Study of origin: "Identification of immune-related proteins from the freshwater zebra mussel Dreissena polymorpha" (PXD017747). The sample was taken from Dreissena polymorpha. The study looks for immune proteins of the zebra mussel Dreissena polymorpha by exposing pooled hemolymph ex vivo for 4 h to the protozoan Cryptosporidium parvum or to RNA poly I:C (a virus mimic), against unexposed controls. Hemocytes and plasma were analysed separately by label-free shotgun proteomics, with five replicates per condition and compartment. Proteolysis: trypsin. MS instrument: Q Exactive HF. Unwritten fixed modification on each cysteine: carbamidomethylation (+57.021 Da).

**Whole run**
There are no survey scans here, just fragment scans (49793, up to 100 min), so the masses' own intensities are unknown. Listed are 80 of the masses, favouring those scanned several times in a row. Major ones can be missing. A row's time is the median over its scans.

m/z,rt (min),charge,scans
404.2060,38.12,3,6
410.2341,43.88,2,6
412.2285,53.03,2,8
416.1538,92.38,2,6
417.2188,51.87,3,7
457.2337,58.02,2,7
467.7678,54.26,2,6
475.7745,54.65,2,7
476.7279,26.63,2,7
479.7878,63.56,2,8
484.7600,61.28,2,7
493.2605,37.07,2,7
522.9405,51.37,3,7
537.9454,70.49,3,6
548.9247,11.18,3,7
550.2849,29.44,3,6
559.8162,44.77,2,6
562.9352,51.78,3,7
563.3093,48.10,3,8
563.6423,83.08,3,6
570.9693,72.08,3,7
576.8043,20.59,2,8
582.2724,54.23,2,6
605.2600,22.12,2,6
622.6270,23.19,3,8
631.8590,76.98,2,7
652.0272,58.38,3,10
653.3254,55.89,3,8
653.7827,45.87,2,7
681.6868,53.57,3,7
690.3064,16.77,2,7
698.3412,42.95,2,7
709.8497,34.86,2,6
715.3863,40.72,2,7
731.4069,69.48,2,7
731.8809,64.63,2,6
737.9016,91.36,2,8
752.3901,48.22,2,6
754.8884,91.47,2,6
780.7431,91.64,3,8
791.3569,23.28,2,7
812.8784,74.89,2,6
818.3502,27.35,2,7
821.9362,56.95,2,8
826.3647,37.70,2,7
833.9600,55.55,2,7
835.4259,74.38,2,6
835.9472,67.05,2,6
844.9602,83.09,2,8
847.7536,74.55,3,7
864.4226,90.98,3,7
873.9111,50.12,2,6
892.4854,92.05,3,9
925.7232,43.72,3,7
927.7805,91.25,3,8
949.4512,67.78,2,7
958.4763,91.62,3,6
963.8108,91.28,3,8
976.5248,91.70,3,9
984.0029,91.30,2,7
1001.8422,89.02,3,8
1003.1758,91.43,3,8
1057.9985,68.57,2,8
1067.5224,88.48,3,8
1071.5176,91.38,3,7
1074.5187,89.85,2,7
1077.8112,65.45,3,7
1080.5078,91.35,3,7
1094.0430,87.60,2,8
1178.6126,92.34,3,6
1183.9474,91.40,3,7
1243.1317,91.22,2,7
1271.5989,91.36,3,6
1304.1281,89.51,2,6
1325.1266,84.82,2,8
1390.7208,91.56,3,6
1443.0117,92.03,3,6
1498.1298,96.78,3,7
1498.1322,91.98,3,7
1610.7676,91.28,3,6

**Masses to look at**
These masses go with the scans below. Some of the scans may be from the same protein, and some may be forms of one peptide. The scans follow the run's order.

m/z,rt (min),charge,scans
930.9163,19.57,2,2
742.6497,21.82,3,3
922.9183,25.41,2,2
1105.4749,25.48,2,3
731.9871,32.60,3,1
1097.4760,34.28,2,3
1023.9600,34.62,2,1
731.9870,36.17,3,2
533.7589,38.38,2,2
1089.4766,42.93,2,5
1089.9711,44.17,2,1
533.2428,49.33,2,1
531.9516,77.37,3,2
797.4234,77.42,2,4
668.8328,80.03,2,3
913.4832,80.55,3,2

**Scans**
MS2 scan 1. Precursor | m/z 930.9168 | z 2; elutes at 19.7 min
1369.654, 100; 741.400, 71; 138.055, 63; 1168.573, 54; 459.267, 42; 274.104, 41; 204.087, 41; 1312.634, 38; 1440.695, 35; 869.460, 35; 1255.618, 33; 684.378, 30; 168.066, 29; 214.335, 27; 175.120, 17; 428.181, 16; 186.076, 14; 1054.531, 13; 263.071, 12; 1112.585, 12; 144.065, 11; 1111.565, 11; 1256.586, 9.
Peptide: SADM[+15.9949]AGGSGGGQQGPQGQVR, probability 99%
Peak annotations:
175.120  y1
263.071  internal-DM[+15.9949]
274.104  b3
459.267  y4
684.378  y6
741.400  y7
869.460  y8
1054.531  y10
1111.565  y11
1168.573  y12
1255.618  y13
1312.634  y14
1369.654  y15
1440.695  y16

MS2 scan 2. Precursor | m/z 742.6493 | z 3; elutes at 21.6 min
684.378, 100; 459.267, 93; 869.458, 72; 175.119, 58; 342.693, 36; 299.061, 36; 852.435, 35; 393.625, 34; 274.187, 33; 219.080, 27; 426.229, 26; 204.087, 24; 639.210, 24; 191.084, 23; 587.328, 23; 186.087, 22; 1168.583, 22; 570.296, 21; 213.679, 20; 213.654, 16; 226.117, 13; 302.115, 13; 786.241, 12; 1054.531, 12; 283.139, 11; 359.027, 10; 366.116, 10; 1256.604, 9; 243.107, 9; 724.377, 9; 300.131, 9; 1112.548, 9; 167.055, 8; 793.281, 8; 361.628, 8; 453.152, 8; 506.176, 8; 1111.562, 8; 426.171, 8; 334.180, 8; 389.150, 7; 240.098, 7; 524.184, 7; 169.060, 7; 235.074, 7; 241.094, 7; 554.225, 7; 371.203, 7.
Compared with scan 1, this peptide measures about 365.11 Da heavier. The peaks in common include that scan's y1, y4, y6, y8, y10, y11 and y12. Moved by the same mass: that scan's b3 to 639.210 (b6 here).
Peptide: M[+31.9898]AMSADM[+15.9949]AGGSGGGQQGPQGQVR, probability 85%
Peak annotations:
175.119  y1
186.087  internal-GQ
191.084  internal-MS-CO
219.080  internal-MS
226.117  internal-PQ
235.074  b2
243.107  internal-GGQ
274.187  y2
283.139  internal-QGP
300.131  internal-GGGQ
334.180  y6-NH3 2+
342.693  y6 2+
366.116  b3
371.203  y7 2+
453.152  b4
459.267  y4
506.176  b5-H2O
524.184  b5
570.296  y5-NH3
587.328  y5
639.210  b6
684.378  y6
724.377  y7-NH3
786.241  b7
793.281  b8-CH4SO
852.435  y8-NH3
869.458  y8
1054.531  y10
1111.562  y11
1168.583  y12

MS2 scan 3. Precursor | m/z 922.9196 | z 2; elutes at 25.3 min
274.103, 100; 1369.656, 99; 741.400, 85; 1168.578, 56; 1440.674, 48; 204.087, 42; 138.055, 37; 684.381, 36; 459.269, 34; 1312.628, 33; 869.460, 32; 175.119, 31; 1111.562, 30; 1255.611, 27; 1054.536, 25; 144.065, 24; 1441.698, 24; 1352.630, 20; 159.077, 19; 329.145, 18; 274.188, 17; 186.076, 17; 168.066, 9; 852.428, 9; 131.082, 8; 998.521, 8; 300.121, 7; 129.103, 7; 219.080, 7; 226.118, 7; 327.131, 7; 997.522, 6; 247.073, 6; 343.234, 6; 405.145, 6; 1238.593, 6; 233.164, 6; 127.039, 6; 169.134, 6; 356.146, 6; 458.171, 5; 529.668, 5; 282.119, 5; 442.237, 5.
Against scan 1, this peptide measures about 15.99 Da lighter. The peaks in common include that scan's y7, y8, y10, y11, y12, y13, y14 and y15.
Peptide: SADMAGGSGGGQQGPQGQVR, probability 99%
Peak annotations:
131.082  a2
159.077  b2
175.119  y1
219.080  internal-DM-CO
226.118  internal-PQ
247.073  internal-DM
274.103  b3
274.188  y2
405.145  b4
442.237  y4-NH3
458.171  b5-H2O
459.269  y4
684.381  y6
741.400  y7
852.428  y8-NH3
869.460  y8
997.522  y9
998.521  y9 iso1
1054.536  y10
1111.562  y11
1168.578  y12
1238.593  y13-NH3
1255.611  y13
1312.628  y14
1352.630  y15-NH3
1369.656  y15

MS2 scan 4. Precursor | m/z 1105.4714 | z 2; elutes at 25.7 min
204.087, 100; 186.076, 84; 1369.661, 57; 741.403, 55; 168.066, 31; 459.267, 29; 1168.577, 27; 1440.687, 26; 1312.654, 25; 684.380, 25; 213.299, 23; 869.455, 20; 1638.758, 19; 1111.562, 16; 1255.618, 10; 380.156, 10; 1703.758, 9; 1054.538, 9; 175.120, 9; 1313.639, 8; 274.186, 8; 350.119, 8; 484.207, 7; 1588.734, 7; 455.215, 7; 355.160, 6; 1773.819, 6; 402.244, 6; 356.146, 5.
Relative to scan 2, the neutral mass is about 16.00 Da lighter. Recurring here: that scan's y1, y2, y4, y6, y8, y10, y11 and y12. Moved by the same mass: scan 2's b3 to 350.119.
Peptide: MAM[+15.9949]SADM[+15.9949]AGGSGGGQQGPQGQVR, probability 65%; else M[+15.9949]AMSADM[+15.9949]AGGSGGGQQGPQGQVR, probability 30%
Same sequence; the site is what is uncertain.
Peak annotations for the first candidate:
175.120  y1
274.186  y2
350.119  b3
402.244  y3
459.267  y4
684.380  y6
741.403  y7
869.455  y8
1054.538  y10
1111.562  y11
1168.577  y12
1255.618  y13
1312.654  y14
1369.661  y15
1440.687  y16
1638.758  y18-CH4SO
1773.819  y19

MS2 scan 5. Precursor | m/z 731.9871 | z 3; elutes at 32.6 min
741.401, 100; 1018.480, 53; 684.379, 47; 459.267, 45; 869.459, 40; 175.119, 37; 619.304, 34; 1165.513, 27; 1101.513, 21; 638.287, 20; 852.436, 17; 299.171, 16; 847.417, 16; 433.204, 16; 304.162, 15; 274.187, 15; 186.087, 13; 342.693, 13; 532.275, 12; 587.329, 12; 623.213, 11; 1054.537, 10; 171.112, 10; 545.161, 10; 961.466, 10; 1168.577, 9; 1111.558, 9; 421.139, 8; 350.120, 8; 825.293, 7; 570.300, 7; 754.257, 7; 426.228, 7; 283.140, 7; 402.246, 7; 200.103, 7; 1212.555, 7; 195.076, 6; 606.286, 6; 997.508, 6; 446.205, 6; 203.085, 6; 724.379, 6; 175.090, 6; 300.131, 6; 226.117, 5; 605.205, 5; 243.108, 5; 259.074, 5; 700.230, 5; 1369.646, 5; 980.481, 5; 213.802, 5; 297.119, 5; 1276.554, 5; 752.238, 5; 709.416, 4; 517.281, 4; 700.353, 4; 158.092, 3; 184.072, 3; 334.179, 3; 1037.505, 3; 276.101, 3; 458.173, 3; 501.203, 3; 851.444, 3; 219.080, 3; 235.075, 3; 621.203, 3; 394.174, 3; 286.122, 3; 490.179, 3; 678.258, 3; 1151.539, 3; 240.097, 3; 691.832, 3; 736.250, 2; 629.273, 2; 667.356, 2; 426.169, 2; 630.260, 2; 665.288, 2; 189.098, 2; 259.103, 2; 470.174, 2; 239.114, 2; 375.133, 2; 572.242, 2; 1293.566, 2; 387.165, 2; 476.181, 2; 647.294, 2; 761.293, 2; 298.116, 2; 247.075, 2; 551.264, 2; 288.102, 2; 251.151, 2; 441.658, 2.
Compared with scan 2, the neutral mass is about 31.99 Da lighter. Shared peaks include scan 2's y4, y5, y6, y6 2+, y8, y10, y11 and y12. Moved by the same mass: scan 2's b2 to 203.085, b7 to 754.257.
Peptide: MAM[+15.9949]SADMAGGSGGGQQGPQGQVR, probability 75%; else M[+15.9949]AMSADMAGGSGGGQQGPQGQVR, probability 20%
Same sequence; the site is what is uncertain.
Peak annotations for the first candidate:
158.092  y1-NH3
175.090  a2
175.119  y1
186.087  internal-GQ
203.085  b2
219.080  internal-AM[+15.9949]
226.117  internal-PQ
235.075  internal-M[+15.9949]S
243.108  internal-GGQ
247.075  internal-DM
259.103  internal-GGSG
274.187  y2
283.140  internal-QGP
286.122  b3-CH4SO
300.131  internal-GGGQ
334.179  y6-NH3 2+
342.693  y6 2+
350.120  b3
375.133  internal-DMAG
402.246  y3
421.139  internal-M[+15.9949]SAD
459.267  y4
490.179  b5-H2O
570.300  y5-NH3
587.329  y5
605.205  b6-H2O
619.304  y13-H2O 2+
623.213  b6
667.356  y6-NH3
684.379  y6
724.379  y7-NH3
736.250  b7-H2O
741.401  y7
754.257  b7
761.293  b8-CH4SO
825.293  b8
852.436  y8-NH3
869.459  y8
980.481  y9-NH3
997.508  y9
1037.505  y10-NH3
1054.537  y10
1111.558  y11
1168.577  y12
1369.646  y15

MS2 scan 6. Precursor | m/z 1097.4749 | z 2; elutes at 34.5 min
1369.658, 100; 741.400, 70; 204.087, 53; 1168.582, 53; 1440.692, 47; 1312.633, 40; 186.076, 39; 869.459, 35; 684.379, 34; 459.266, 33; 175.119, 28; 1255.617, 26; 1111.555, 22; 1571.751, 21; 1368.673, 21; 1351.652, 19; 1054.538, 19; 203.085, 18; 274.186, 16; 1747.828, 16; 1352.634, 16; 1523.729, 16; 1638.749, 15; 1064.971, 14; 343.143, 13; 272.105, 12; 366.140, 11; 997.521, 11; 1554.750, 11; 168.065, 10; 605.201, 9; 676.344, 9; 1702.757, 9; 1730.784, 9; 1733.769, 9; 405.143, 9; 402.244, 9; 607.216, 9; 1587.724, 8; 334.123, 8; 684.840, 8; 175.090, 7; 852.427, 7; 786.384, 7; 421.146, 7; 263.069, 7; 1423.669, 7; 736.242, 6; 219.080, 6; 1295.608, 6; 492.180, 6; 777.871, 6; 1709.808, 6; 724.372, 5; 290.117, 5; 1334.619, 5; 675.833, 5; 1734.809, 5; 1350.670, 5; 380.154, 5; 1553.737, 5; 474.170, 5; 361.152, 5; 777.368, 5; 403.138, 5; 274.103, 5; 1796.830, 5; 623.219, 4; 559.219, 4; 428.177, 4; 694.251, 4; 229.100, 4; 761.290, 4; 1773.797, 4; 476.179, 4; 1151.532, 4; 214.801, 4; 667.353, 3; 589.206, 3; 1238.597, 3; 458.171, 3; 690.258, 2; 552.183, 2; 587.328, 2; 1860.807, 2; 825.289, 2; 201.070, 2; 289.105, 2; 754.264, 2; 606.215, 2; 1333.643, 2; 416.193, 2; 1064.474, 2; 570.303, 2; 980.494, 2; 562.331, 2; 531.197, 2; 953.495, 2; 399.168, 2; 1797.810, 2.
Compared with scan 2, the neutral mass is about 31.99 Da lighter. Recurring here: that scan's y2, y4, y5, y6, y8, y10, y11 and y12. Shifted by that mass: scan 2's b2 to 203.085, b3 to 334.123, b6 to 607.216, b7 to 754.264.
Peptide: MAMSADM[+15.9949]AGGSGGGQQGPQGQVR, probability 99%
Peak annotations:
175.090  a2
175.119  y1
201.070  internal-MS-H2O
203.085  b2
219.080  internal-MS
263.069  internal-DM[+15.9949]
272.105  internal-AMS-H2O
274.103  internal-SAD
274.186  y2
290.117  internal-AMS
334.123  b3
361.152  internal-AMSA
402.244  y3
405.143  internal-MSAD
459.266  y4
570.303  y5-NH3
587.328  y5
589.206  b6-H2O
607.216  b6
667.353  y6-NH3
684.379  y6
690.258  b7-CH4SO
724.372  y7-NH3
736.242  b7-H2O
741.400  y7
754.264  b7
761.290  b8-CH4SO
825.289  b8
852.427  y8-NH3
869.459  y8
980.494  y9-NH3
997.521  y9
1054.538  y10
1111.555  y11
1168.582  y12
1238.597  y13-NH3
1255.617  y13
1295.608  y14-NH3
1312.633  y14
1351.652  y15-H2O
1352.634  y15-NH3
1369.658  y15
1423.669  y16-NH3
1440.692  y16
1523.729  y17-CH4SO
1587.724  y17
1638.749  y18-CH4SO
1702.757  y18
1773.797  y19
1796.830  y20-CH4SO
1860.807  y20

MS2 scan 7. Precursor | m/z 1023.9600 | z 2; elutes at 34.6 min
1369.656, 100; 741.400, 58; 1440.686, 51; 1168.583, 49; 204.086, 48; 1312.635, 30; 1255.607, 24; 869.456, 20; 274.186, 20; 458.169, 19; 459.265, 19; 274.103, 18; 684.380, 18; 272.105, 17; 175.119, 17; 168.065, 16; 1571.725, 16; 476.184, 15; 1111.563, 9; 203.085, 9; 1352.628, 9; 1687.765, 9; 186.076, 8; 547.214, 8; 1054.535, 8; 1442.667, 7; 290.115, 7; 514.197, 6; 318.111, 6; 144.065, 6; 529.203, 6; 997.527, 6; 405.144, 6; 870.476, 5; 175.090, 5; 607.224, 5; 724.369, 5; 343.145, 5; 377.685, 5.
Against scan 3, this peptide measures about 202.08 Da heavier. The peaks in common include scan 3's y8, y9, y10, y11, y12, y13, y14 and y15. Moved by the same mass: that scan's b3 to 476.184 (b5 here), b4 to 607.224 (b6 here).
Peptide: AMSADMAGGSGGGQQGPQGQVR, probability 99%
Peak annotations:
175.090  a2
175.119  y1
203.085  b2
272.105  b3-H2O
274.103  internal-SAD
274.186  y2
290.115  b3
318.111  internal-ADM
343.145  b4-H2O
405.144  internal-MSAD
458.169  b5-H2O
459.265  y4
476.184  b5
607.224  b6
684.380  y6
724.369  y7-NH3
741.400  y7
869.456  y8
997.527  y9
1054.535  y10
1111.563  y11
1168.583  y12
1255.607  y13
1312.635  y14
1352.628  y15-NH3
1369.656  y15
1440.686  y16
1571.725  y17

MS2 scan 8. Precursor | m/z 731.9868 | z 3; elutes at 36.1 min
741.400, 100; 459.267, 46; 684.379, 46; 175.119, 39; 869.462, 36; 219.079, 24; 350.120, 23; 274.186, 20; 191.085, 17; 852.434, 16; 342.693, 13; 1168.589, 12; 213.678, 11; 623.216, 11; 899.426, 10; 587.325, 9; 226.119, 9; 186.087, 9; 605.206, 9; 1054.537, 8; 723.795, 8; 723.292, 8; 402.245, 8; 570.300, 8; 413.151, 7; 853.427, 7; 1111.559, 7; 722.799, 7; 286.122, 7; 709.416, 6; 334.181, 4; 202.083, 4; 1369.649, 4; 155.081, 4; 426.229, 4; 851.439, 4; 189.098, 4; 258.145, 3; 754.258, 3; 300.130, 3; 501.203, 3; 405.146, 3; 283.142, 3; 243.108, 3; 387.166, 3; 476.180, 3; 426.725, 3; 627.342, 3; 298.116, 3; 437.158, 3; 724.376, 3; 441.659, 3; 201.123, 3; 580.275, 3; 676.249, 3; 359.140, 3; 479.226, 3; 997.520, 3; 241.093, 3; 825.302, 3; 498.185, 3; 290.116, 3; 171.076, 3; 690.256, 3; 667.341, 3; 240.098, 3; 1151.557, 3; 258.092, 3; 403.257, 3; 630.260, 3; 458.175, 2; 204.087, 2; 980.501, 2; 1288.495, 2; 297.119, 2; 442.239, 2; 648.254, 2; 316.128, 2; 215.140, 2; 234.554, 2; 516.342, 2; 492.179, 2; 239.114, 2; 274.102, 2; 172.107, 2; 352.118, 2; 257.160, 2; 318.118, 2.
Same neutral mass as scan 6, in a different charge state, but 2 min later. A modification may sit on another residue here, which would move the fragments between the two sites. The peaks in common include that scan's y6, y7, y8, y9, y10, y11, y12 and y15.
Peptide: M[+15.9949]AMSADMAGGSGGGQQGPQGQVR, probability 95%
Peak annotations:
155.081  b2-CH4SO
175.119  y1
186.087  internal-GQ
191.085  a2
202.083  internal-GGS
219.079  b2
226.119  internal-PQ
243.108  internal-GGQ
257.160  y2-NH3
274.102  internal-SAD
274.186  y2
283.142  internal-QGP
286.122  b3-CH4SO
290.116  internal-AMS
300.130  internal-GGGQ
334.181  y6-NH3 2+
342.693  y6 2+
350.120  b3
402.245  y3
405.146  internal-MSAD
442.239  y4-NH3
459.267  y4
570.300  y5-NH3
587.325  y5
605.206  b6-H2O
623.216  b6
684.379  y6
690.256  b7-CH4SO
724.376  y7-NH3
741.400  y7
754.258  b7
825.302  b8
852.434  y8-NH3
869.462  y8
997.520  y9
1054.537  y10
1111.559  y11
1151.557  y12-NH3
1168.589  y12
1369.649  y15

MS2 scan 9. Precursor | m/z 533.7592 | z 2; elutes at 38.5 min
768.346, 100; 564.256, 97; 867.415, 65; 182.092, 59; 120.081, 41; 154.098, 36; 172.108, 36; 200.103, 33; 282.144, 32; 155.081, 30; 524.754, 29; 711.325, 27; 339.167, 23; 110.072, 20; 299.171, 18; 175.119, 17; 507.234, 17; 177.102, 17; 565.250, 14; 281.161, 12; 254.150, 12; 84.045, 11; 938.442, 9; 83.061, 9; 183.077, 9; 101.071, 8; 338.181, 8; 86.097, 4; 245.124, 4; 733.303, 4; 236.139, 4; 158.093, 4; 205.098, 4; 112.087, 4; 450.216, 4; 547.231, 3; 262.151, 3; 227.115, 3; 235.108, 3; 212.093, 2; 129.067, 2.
Peptide: QAVGFGGGMSR, probability 99%
Peak annotations:
84.045  immonium Q-NH3
101.071  a1
112.087  immonium R-NH3
120.081  immonium F
158.093  y1-NH3
172.108  a2
175.119  y1
177.102  internal-GF-CO
182.092  b2-H2O
183.077  b2-NH3
200.103  b2
205.098  internal-GF
245.124  y2-NH3
262.151  y2
281.161  b3-H2O
282.144  b3-NH3
299.171  b3
338.181  b4-H2O
339.167  b4-NH3
450.216  y4
507.234  y5
524.754  precursor-H2O 2+
547.231  y6-NH3
564.256  y6
711.325  y7
768.346  y8
867.415  y9
938.442  y10

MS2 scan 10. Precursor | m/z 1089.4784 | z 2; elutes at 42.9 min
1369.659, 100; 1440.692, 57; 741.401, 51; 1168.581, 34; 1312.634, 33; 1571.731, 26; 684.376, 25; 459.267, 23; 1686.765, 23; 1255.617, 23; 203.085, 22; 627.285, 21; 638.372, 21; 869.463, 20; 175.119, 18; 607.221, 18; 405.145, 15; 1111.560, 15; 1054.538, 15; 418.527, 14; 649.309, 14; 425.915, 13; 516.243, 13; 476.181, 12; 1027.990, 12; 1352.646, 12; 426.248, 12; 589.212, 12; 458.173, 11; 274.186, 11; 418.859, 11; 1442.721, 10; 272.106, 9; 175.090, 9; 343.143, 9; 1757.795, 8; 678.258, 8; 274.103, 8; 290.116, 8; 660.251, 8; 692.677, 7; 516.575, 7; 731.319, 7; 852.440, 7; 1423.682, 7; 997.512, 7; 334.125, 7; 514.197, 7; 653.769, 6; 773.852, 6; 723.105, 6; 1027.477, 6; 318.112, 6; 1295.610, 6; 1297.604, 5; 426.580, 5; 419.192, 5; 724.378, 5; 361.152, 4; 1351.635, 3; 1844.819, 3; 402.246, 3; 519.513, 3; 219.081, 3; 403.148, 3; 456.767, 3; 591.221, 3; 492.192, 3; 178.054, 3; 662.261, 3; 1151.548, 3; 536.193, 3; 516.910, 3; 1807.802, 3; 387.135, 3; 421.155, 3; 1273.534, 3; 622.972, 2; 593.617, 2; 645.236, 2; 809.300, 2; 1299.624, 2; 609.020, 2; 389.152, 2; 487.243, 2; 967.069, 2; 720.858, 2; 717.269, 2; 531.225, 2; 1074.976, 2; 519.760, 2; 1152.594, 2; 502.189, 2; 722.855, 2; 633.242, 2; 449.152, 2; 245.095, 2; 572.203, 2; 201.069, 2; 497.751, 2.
Relative to scan 6, this peptide measures about 15.99 Da lighter. Recurring here: scan 6's y9, y10, y11, y12, y13, y14, y15 and y16. Moved by the same mass: that scan's b8 to 809.300, y17 to 1571.731, y18 to 1686.765, y19 to 1757.795, y20 to 1844.819.
Peptide: MAMSADMAGGSGGGQQGPQGQVR, probability 99%
Peak annotations:
175.090  a2
175.119  y1
201.069  internal-MS-H2O
203.085  b2
219.081  internal-MS
272.106  internal-AMS-H2O
274.103  internal-SAD
274.186  y2
290.116  internal-AMS
318.112  internal-ADM
334.125  b3
361.152  internal-AMSA
389.152  internal-ADMA
402.246  y3
403.148  b4-H2O
405.145  internal-MSAD
421.155  b4
459.267  y4
492.192  b5
589.212  b6-H2O
607.221  b6
684.376  y6
720.858  y16 2+
724.378  y7-NH3
741.401  y7
809.300  b8
852.440  y8-NH3
869.463  y8
997.512  y9
1054.538  y10
1111.560  y11
1151.548  y12-NH3
1168.581  y12
1255.617  y13
1295.610  y14-NH3
1312.634  y14
1351.635  y15-H2O
1369.659  y15
1440.692  y16
1571.731  y17
1686.765  y18
1757.795  y19
1844.819  y20

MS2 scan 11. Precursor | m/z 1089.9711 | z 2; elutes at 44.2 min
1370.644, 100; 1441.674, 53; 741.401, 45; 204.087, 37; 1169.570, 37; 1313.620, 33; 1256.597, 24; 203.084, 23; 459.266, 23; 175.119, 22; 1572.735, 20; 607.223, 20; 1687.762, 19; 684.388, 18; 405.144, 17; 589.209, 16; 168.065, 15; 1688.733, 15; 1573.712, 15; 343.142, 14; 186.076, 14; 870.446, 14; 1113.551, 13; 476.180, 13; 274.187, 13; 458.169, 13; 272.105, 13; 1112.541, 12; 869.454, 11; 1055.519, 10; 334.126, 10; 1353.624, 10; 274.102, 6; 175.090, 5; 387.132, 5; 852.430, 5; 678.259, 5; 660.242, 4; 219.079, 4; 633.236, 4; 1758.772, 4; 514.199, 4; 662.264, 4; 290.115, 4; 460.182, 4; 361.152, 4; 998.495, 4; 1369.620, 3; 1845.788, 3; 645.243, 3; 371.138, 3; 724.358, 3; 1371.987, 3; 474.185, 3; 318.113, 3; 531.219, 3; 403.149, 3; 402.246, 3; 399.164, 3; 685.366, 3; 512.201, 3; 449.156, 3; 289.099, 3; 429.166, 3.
Relative to scan 10, the neutral mass is about 0.99 Da heavier. Shared peaks include scan 10's b6, y1, y2, y3, y4, y6, y7 and y8. Moved by the same mass: scan 10's y9 to 998.495, y10 to 1055.519, y11 to 1112.541, y12 to 1169.570, y13 to 1256.597.
Peptide: MAMSADMAGGSGGGQ[+0.9840]QGPQGQVR, probability 50%; else MAMSADMAGGSGGGQQ[+0.9840]GPQGQVR, probability 45%
Same sequence; the site is what is uncertain.
Peak annotations for the first candidate:
175.090  a2
175.119  y1
203.084  b2
219.079  internal-MS
272.105  internal-AMS-H2O
274.102  internal-SAD
274.187  y2
290.115  internal-AMS
318.113  internal-ADM
334.126  b3
361.152  internal-AMSA
402.246  y3
403.149  b4-H2O
405.144  internal-MSAD
459.266  y4
474.185  b5-H2O
589.209  b6-H2O
607.223  b6
684.388  y6
741.401  y7
852.430  y8-NH3
869.454  y8
998.495  y9
1055.519  y10
1112.541  y11
1113.551  y11 iso1
1169.570  y12
1256.597  y13
1313.620  y14
1353.624  y15-NH3
1370.644  y15
1441.674  y16
1572.735  y17
1687.762  y18
1758.772  y19
1845.788  y20

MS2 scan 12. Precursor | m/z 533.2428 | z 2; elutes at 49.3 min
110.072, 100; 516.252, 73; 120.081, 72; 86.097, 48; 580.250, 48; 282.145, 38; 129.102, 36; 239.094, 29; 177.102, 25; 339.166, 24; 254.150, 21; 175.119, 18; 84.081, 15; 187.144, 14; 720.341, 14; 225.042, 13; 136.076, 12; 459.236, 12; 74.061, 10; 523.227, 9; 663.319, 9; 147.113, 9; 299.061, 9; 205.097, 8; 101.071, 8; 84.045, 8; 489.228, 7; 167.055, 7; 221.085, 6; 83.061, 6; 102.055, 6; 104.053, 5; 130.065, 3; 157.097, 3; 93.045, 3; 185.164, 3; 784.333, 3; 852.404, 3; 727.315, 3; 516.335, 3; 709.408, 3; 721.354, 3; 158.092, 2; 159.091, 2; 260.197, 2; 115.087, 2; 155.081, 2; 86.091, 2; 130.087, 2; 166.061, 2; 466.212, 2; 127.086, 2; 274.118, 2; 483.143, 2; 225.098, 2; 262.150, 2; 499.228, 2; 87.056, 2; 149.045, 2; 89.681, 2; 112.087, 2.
Peptide: [-17.0265]-QAVGFGGGM[+15.9949]SR, probability 99%
Peak annotations:
84.045  a1
101.071  immonium Q
104.053  immonium M
112.087  immonium R-NH3
120.081  immonium F
155.081  a2
158.092  y1-NH3
175.119  y1
254.150  a3
262.150  y2
282.145  b3
339.166  b4
466.212  y4
516.252  y6-CH4SO
523.227  y5
580.250  y6
663.319  y7-CH4SO
720.341  y8-CH4SO
727.315  y7
784.333  y8

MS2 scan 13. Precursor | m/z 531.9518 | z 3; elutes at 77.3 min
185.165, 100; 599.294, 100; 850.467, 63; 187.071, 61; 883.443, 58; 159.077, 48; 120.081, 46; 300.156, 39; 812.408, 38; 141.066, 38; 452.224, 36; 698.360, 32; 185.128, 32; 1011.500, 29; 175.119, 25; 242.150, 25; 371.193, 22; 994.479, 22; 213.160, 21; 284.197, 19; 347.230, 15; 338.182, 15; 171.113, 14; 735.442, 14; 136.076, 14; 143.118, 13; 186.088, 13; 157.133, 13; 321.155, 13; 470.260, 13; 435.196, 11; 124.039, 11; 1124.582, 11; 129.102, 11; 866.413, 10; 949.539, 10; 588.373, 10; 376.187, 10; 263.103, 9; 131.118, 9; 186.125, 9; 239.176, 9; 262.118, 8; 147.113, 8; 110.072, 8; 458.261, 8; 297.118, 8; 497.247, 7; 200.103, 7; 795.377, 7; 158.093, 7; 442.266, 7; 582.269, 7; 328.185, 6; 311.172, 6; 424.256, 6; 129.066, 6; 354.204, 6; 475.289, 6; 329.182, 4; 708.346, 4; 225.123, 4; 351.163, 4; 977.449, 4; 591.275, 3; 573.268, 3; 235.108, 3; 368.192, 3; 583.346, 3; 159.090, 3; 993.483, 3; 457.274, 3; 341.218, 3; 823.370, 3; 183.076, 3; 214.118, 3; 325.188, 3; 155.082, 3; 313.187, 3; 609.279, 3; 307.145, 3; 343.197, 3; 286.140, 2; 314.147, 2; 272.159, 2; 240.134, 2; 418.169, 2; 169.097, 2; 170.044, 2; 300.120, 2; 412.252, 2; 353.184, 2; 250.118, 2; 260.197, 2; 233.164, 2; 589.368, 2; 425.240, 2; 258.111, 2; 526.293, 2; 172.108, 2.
Peptide: GELAVIQANVFNYR, probability 99%
Peak annotations:
120.081  immonium F
136.076  immonium Y
143.118  internal-AV-CO
157.133  internal-LA-CO
158.093  y1-NH3
159.077  a2
171.113  internal-AV
172.108  internal-QA-CO
175.119  y1
185.128  internal-LA
185.165  internal-VI-CO
186.088  internal-AN
186.125  internal-NV-CO
187.071  b2
200.103  internal-QA
213.160  internal-VI
214.118  internal-NV
242.150  internal-IQ
262.118  internal-FN
272.159  a3
284.197  internal-LAV
300.156  b3
313.187  internal-IQA
314.147  internal-QAN
321.155  y2-NH3
338.182  y2
341.218  internal-VIQ
343.197  a4
353.184  b4-H2O
371.193  b4
412.252  internal-AVIQ
435.196  y3-NH3
442.266  a5
452.224  y3
470.260  b5
582.269  y4-NH3
583.346  b6
599.294  y4
698.360  y5
795.377  y6-NH3
812.408  y6
866.413  y7-NH3
883.443  y7
994.479  y8-NH3
1011.500  y8
1124.582  y9

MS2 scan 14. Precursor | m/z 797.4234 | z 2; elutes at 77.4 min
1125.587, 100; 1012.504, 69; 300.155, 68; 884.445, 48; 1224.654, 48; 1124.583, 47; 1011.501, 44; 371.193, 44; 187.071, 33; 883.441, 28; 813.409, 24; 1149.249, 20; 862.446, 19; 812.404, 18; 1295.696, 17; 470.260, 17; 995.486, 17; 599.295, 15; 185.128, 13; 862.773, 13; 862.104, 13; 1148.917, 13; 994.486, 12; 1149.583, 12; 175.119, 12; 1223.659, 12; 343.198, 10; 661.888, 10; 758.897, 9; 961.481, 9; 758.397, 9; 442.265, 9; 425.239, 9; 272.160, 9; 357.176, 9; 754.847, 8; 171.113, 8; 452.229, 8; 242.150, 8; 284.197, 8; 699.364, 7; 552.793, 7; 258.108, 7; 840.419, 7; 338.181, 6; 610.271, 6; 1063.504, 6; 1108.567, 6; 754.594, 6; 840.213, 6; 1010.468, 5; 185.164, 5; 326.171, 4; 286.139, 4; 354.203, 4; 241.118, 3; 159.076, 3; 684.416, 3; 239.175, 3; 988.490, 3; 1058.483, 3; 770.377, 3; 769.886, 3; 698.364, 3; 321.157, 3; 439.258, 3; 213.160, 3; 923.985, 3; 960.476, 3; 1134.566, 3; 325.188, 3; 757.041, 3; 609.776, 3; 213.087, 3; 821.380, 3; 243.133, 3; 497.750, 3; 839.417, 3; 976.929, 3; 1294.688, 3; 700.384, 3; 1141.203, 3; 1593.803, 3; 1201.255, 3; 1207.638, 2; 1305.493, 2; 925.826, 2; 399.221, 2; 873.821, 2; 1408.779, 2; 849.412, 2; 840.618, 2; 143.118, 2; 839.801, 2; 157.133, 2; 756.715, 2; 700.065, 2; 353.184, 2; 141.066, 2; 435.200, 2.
Same neutral mass as scan 13, at another charge and at about the same time. Shared peaks include scan 13's y2, y3, y4, y5, y6, y7, y8 and y9.
Peptide: GELAVIQANVFNYR, probability 99%
Peak annotations:
143.118  internal-AV-CO
157.133  internal-LA-CO
159.076  a2
171.113  internal-AV
175.119  y1
185.128  internal-LA
185.164  internal-VI-CO
187.071  b2
213.160  internal-VI
242.150  internal-IQ
243.133  internal-EL
272.160  a3
284.197  internal-LAV
300.155  b3
321.157  y2-NH3
338.181  y2
343.198  a4
353.184  b4-H2O
371.193  b4
435.200  y3-NH3
442.265  a5
452.229  y3
470.260  b5
599.295  y4
698.364  y5
812.404  y6
883.441  y7
1011.501  y8
1124.583  y9
1125.587  b11-NH3
1223.659  y10
1294.688  y11

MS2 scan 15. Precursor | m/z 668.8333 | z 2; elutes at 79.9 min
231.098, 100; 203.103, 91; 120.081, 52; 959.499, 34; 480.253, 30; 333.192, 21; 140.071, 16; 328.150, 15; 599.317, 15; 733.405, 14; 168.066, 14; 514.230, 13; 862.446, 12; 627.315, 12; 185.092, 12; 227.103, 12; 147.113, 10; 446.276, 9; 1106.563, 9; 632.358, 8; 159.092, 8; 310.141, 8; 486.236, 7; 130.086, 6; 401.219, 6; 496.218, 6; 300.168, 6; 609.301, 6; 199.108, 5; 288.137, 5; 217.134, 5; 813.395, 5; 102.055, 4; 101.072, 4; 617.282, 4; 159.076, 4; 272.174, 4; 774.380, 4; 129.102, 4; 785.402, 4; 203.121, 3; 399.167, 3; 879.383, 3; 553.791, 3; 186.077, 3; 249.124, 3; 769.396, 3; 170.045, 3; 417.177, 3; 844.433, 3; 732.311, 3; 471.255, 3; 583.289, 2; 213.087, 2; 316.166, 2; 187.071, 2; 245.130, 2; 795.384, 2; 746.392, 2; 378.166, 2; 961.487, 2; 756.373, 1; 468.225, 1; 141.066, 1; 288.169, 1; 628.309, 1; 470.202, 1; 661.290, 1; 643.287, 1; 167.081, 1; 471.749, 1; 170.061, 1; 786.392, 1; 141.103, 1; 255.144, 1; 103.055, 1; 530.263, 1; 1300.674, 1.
Peptide: TEFPETWLWK, probability 99%
Peak annotations:
102.055  immonium E
120.081  immonium F
129.102  y1-H2O
130.086  y1-NH3
147.113  y1
159.092  immonium W
199.108  internal-PE-CO
203.103  a2
213.087  b2-H2O
217.134  internal-FP-CO
227.103  internal-PE
231.098  b2
245.130  internal-FP
272.174  internal-WL-CO
288.137  internal-TW
300.168  internal-WL
310.141  internal-PET-H2O
316.166  y2-NH3
328.150  internal-PET
333.192  y2
378.166  b3
399.167  internal-ETW-H2O
401.219  internal-TWL
417.177  internal-ETW
446.276  y3
480.253  y7 2+
514.230  internal-PETW
530.263  internal-ETWL
553.791  y8 2+
609.301  y9-H2O 2+
627.315  internal-PETWL
632.358  y4
733.405  y5
813.395  internal-PETWLW
844.433  y6-H2O
862.446  y6
959.499  y7
1106.563  y8

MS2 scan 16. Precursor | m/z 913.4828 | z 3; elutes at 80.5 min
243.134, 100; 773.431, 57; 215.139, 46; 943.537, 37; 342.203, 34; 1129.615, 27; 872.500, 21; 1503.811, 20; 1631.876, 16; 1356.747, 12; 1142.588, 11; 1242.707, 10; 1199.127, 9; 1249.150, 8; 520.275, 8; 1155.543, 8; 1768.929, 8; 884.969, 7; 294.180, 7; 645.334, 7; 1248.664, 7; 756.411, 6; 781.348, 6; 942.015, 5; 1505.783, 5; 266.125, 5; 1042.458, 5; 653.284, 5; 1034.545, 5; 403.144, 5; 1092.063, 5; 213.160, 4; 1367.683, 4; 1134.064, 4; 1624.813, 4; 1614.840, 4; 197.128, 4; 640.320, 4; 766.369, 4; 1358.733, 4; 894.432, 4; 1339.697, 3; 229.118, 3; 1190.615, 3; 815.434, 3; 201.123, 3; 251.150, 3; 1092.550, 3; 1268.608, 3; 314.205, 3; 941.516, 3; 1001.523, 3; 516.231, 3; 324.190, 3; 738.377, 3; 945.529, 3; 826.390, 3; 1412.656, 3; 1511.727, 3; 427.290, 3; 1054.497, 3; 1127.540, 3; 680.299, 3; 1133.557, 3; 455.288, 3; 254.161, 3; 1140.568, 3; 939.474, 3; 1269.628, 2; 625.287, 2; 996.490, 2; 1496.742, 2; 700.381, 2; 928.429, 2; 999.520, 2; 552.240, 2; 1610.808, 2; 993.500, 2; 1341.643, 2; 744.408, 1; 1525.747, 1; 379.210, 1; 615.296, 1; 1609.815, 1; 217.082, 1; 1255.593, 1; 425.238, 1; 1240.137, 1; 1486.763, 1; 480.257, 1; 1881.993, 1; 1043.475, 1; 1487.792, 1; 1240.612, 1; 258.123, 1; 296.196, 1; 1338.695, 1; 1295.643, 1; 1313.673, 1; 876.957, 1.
Peptide: LEVLTDADLHQFNLWAVPRPEFK, probability 99%
Peak annotations:
197.128  internal-VP
201.123  internal-EV-CO
213.160  internal-VL
215.139  a2
217.082  internal-TD
229.118  internal-EV
243.134  b2
251.150  internal-LH
254.161  internal-PR
258.123  internal-WA
266.125  internal-HQ
294.180  y2
314.205  a3
324.190  b3-H2O
342.203  b3
379.210  internal-LHQ
403.144  internal-TDAD
427.290  a4
455.288  b4
480.257  internal-PRPE
520.275  y4
756.411  y6-NH3
773.431  y6
872.500  y7
884.969  y14 2+
941.516  y15 2+
942.015  y15 2+ iso1
943.537  y8
1034.545  y17 2+
1092.063  y18 2+
1129.615  y9
1134.064  y19-NH3 2+
1142.588  y19 2+
1190.615  y20-NH3 2+
1199.127  y20 2+
1240.137  y21-NH3 2+
1242.707  y10
1248.664  y21 2+
1356.747  y11
1496.742  b13
1503.811  y12
1609.815  b14
1610.808  b14 iso1
1614.840  y13-NH3
1631.876  y13
1768.929  y14
1881.993  y15

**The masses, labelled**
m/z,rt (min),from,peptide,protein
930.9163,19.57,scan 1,SADM[+15.9949]AGGSGGGQQGPQGQVR,Uncharacterized protein (A0A9D4K9F4)
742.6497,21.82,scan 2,M[+31.9898]AMSADM[+15.9949]AGGSGGGQQGPQGQVR,Uncharacterized protein (A0A9D4K9F4)
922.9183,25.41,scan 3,SADMAGGSGGGQQGPQGQVR,Uncharacterized protein (A0A9D4K9F4)
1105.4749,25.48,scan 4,MAM[+15.9949]SADM[+15.9949]AGGSGGGQQGPQGQVR (site uncertain),Uncharacterized protein (A0A9D4K9F4)
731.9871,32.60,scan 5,MAM[+15.9949]SADMAGGSGGGQQGPQGQVR (site uncertain),Uncharacterized protein (A0A9D4K9F4)
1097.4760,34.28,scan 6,MAMSADM[+15.9949]AGGSGGGQQGPQGQVR,Uncharacterized protein (A0A9D4K9F4)
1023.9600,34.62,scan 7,AMSADMAGGSGGGQQGPQGQVR,Uncharacterized protein (A0A9D4K9F4)
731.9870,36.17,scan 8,M[+15.9949]AMSADMAGGSGGGQQGPQGQVR,Uncharacterized protein (A0A9D4K9F4)
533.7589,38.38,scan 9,QAVGFGGGMSR,Uncharacterized protein (A0A9D4K9F4)
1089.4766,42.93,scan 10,MAMSADMAGGSGGGQQGPQGQVR,Uncharacterized protein (A0A9D4K9F4)
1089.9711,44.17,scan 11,MAMSADMAGGSGGGQ[+0.9840]QGPQGQVR (site uncertain),Uncharacterized protein (A0A9D4K9F4)
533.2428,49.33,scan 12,[-17.0265]-QAVGFGGGM[+15.9949]SR,Uncharacterized protein (A0A9D4K9F4)
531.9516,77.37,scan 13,GELAVIQANVFNYR,Uncharacterized protein (A0A9D4K9F4)
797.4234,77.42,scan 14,GELAVIQANVFNYR,Uncharacterized protein (A0A9D4K9F4)
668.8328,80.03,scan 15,TEFPETWLWK,Uncharacterized protein (A0A9D4K9F4)
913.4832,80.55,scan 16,LEVLTDADLHQFNLWAVPRPEFK,Uncharacterized protein (A0A9D4K9F4)

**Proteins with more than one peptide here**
- Scans 1, 2, 3, 4, 5, 6, 7, 8, 9, 10, 11, 12, 13, 14, 15 and 16: 7 peptides of Uncharacterized protein (DPMN_108715, A0A9D4K9F4). These scans cover residues 695-761 and 824-837 of its 1146 residues.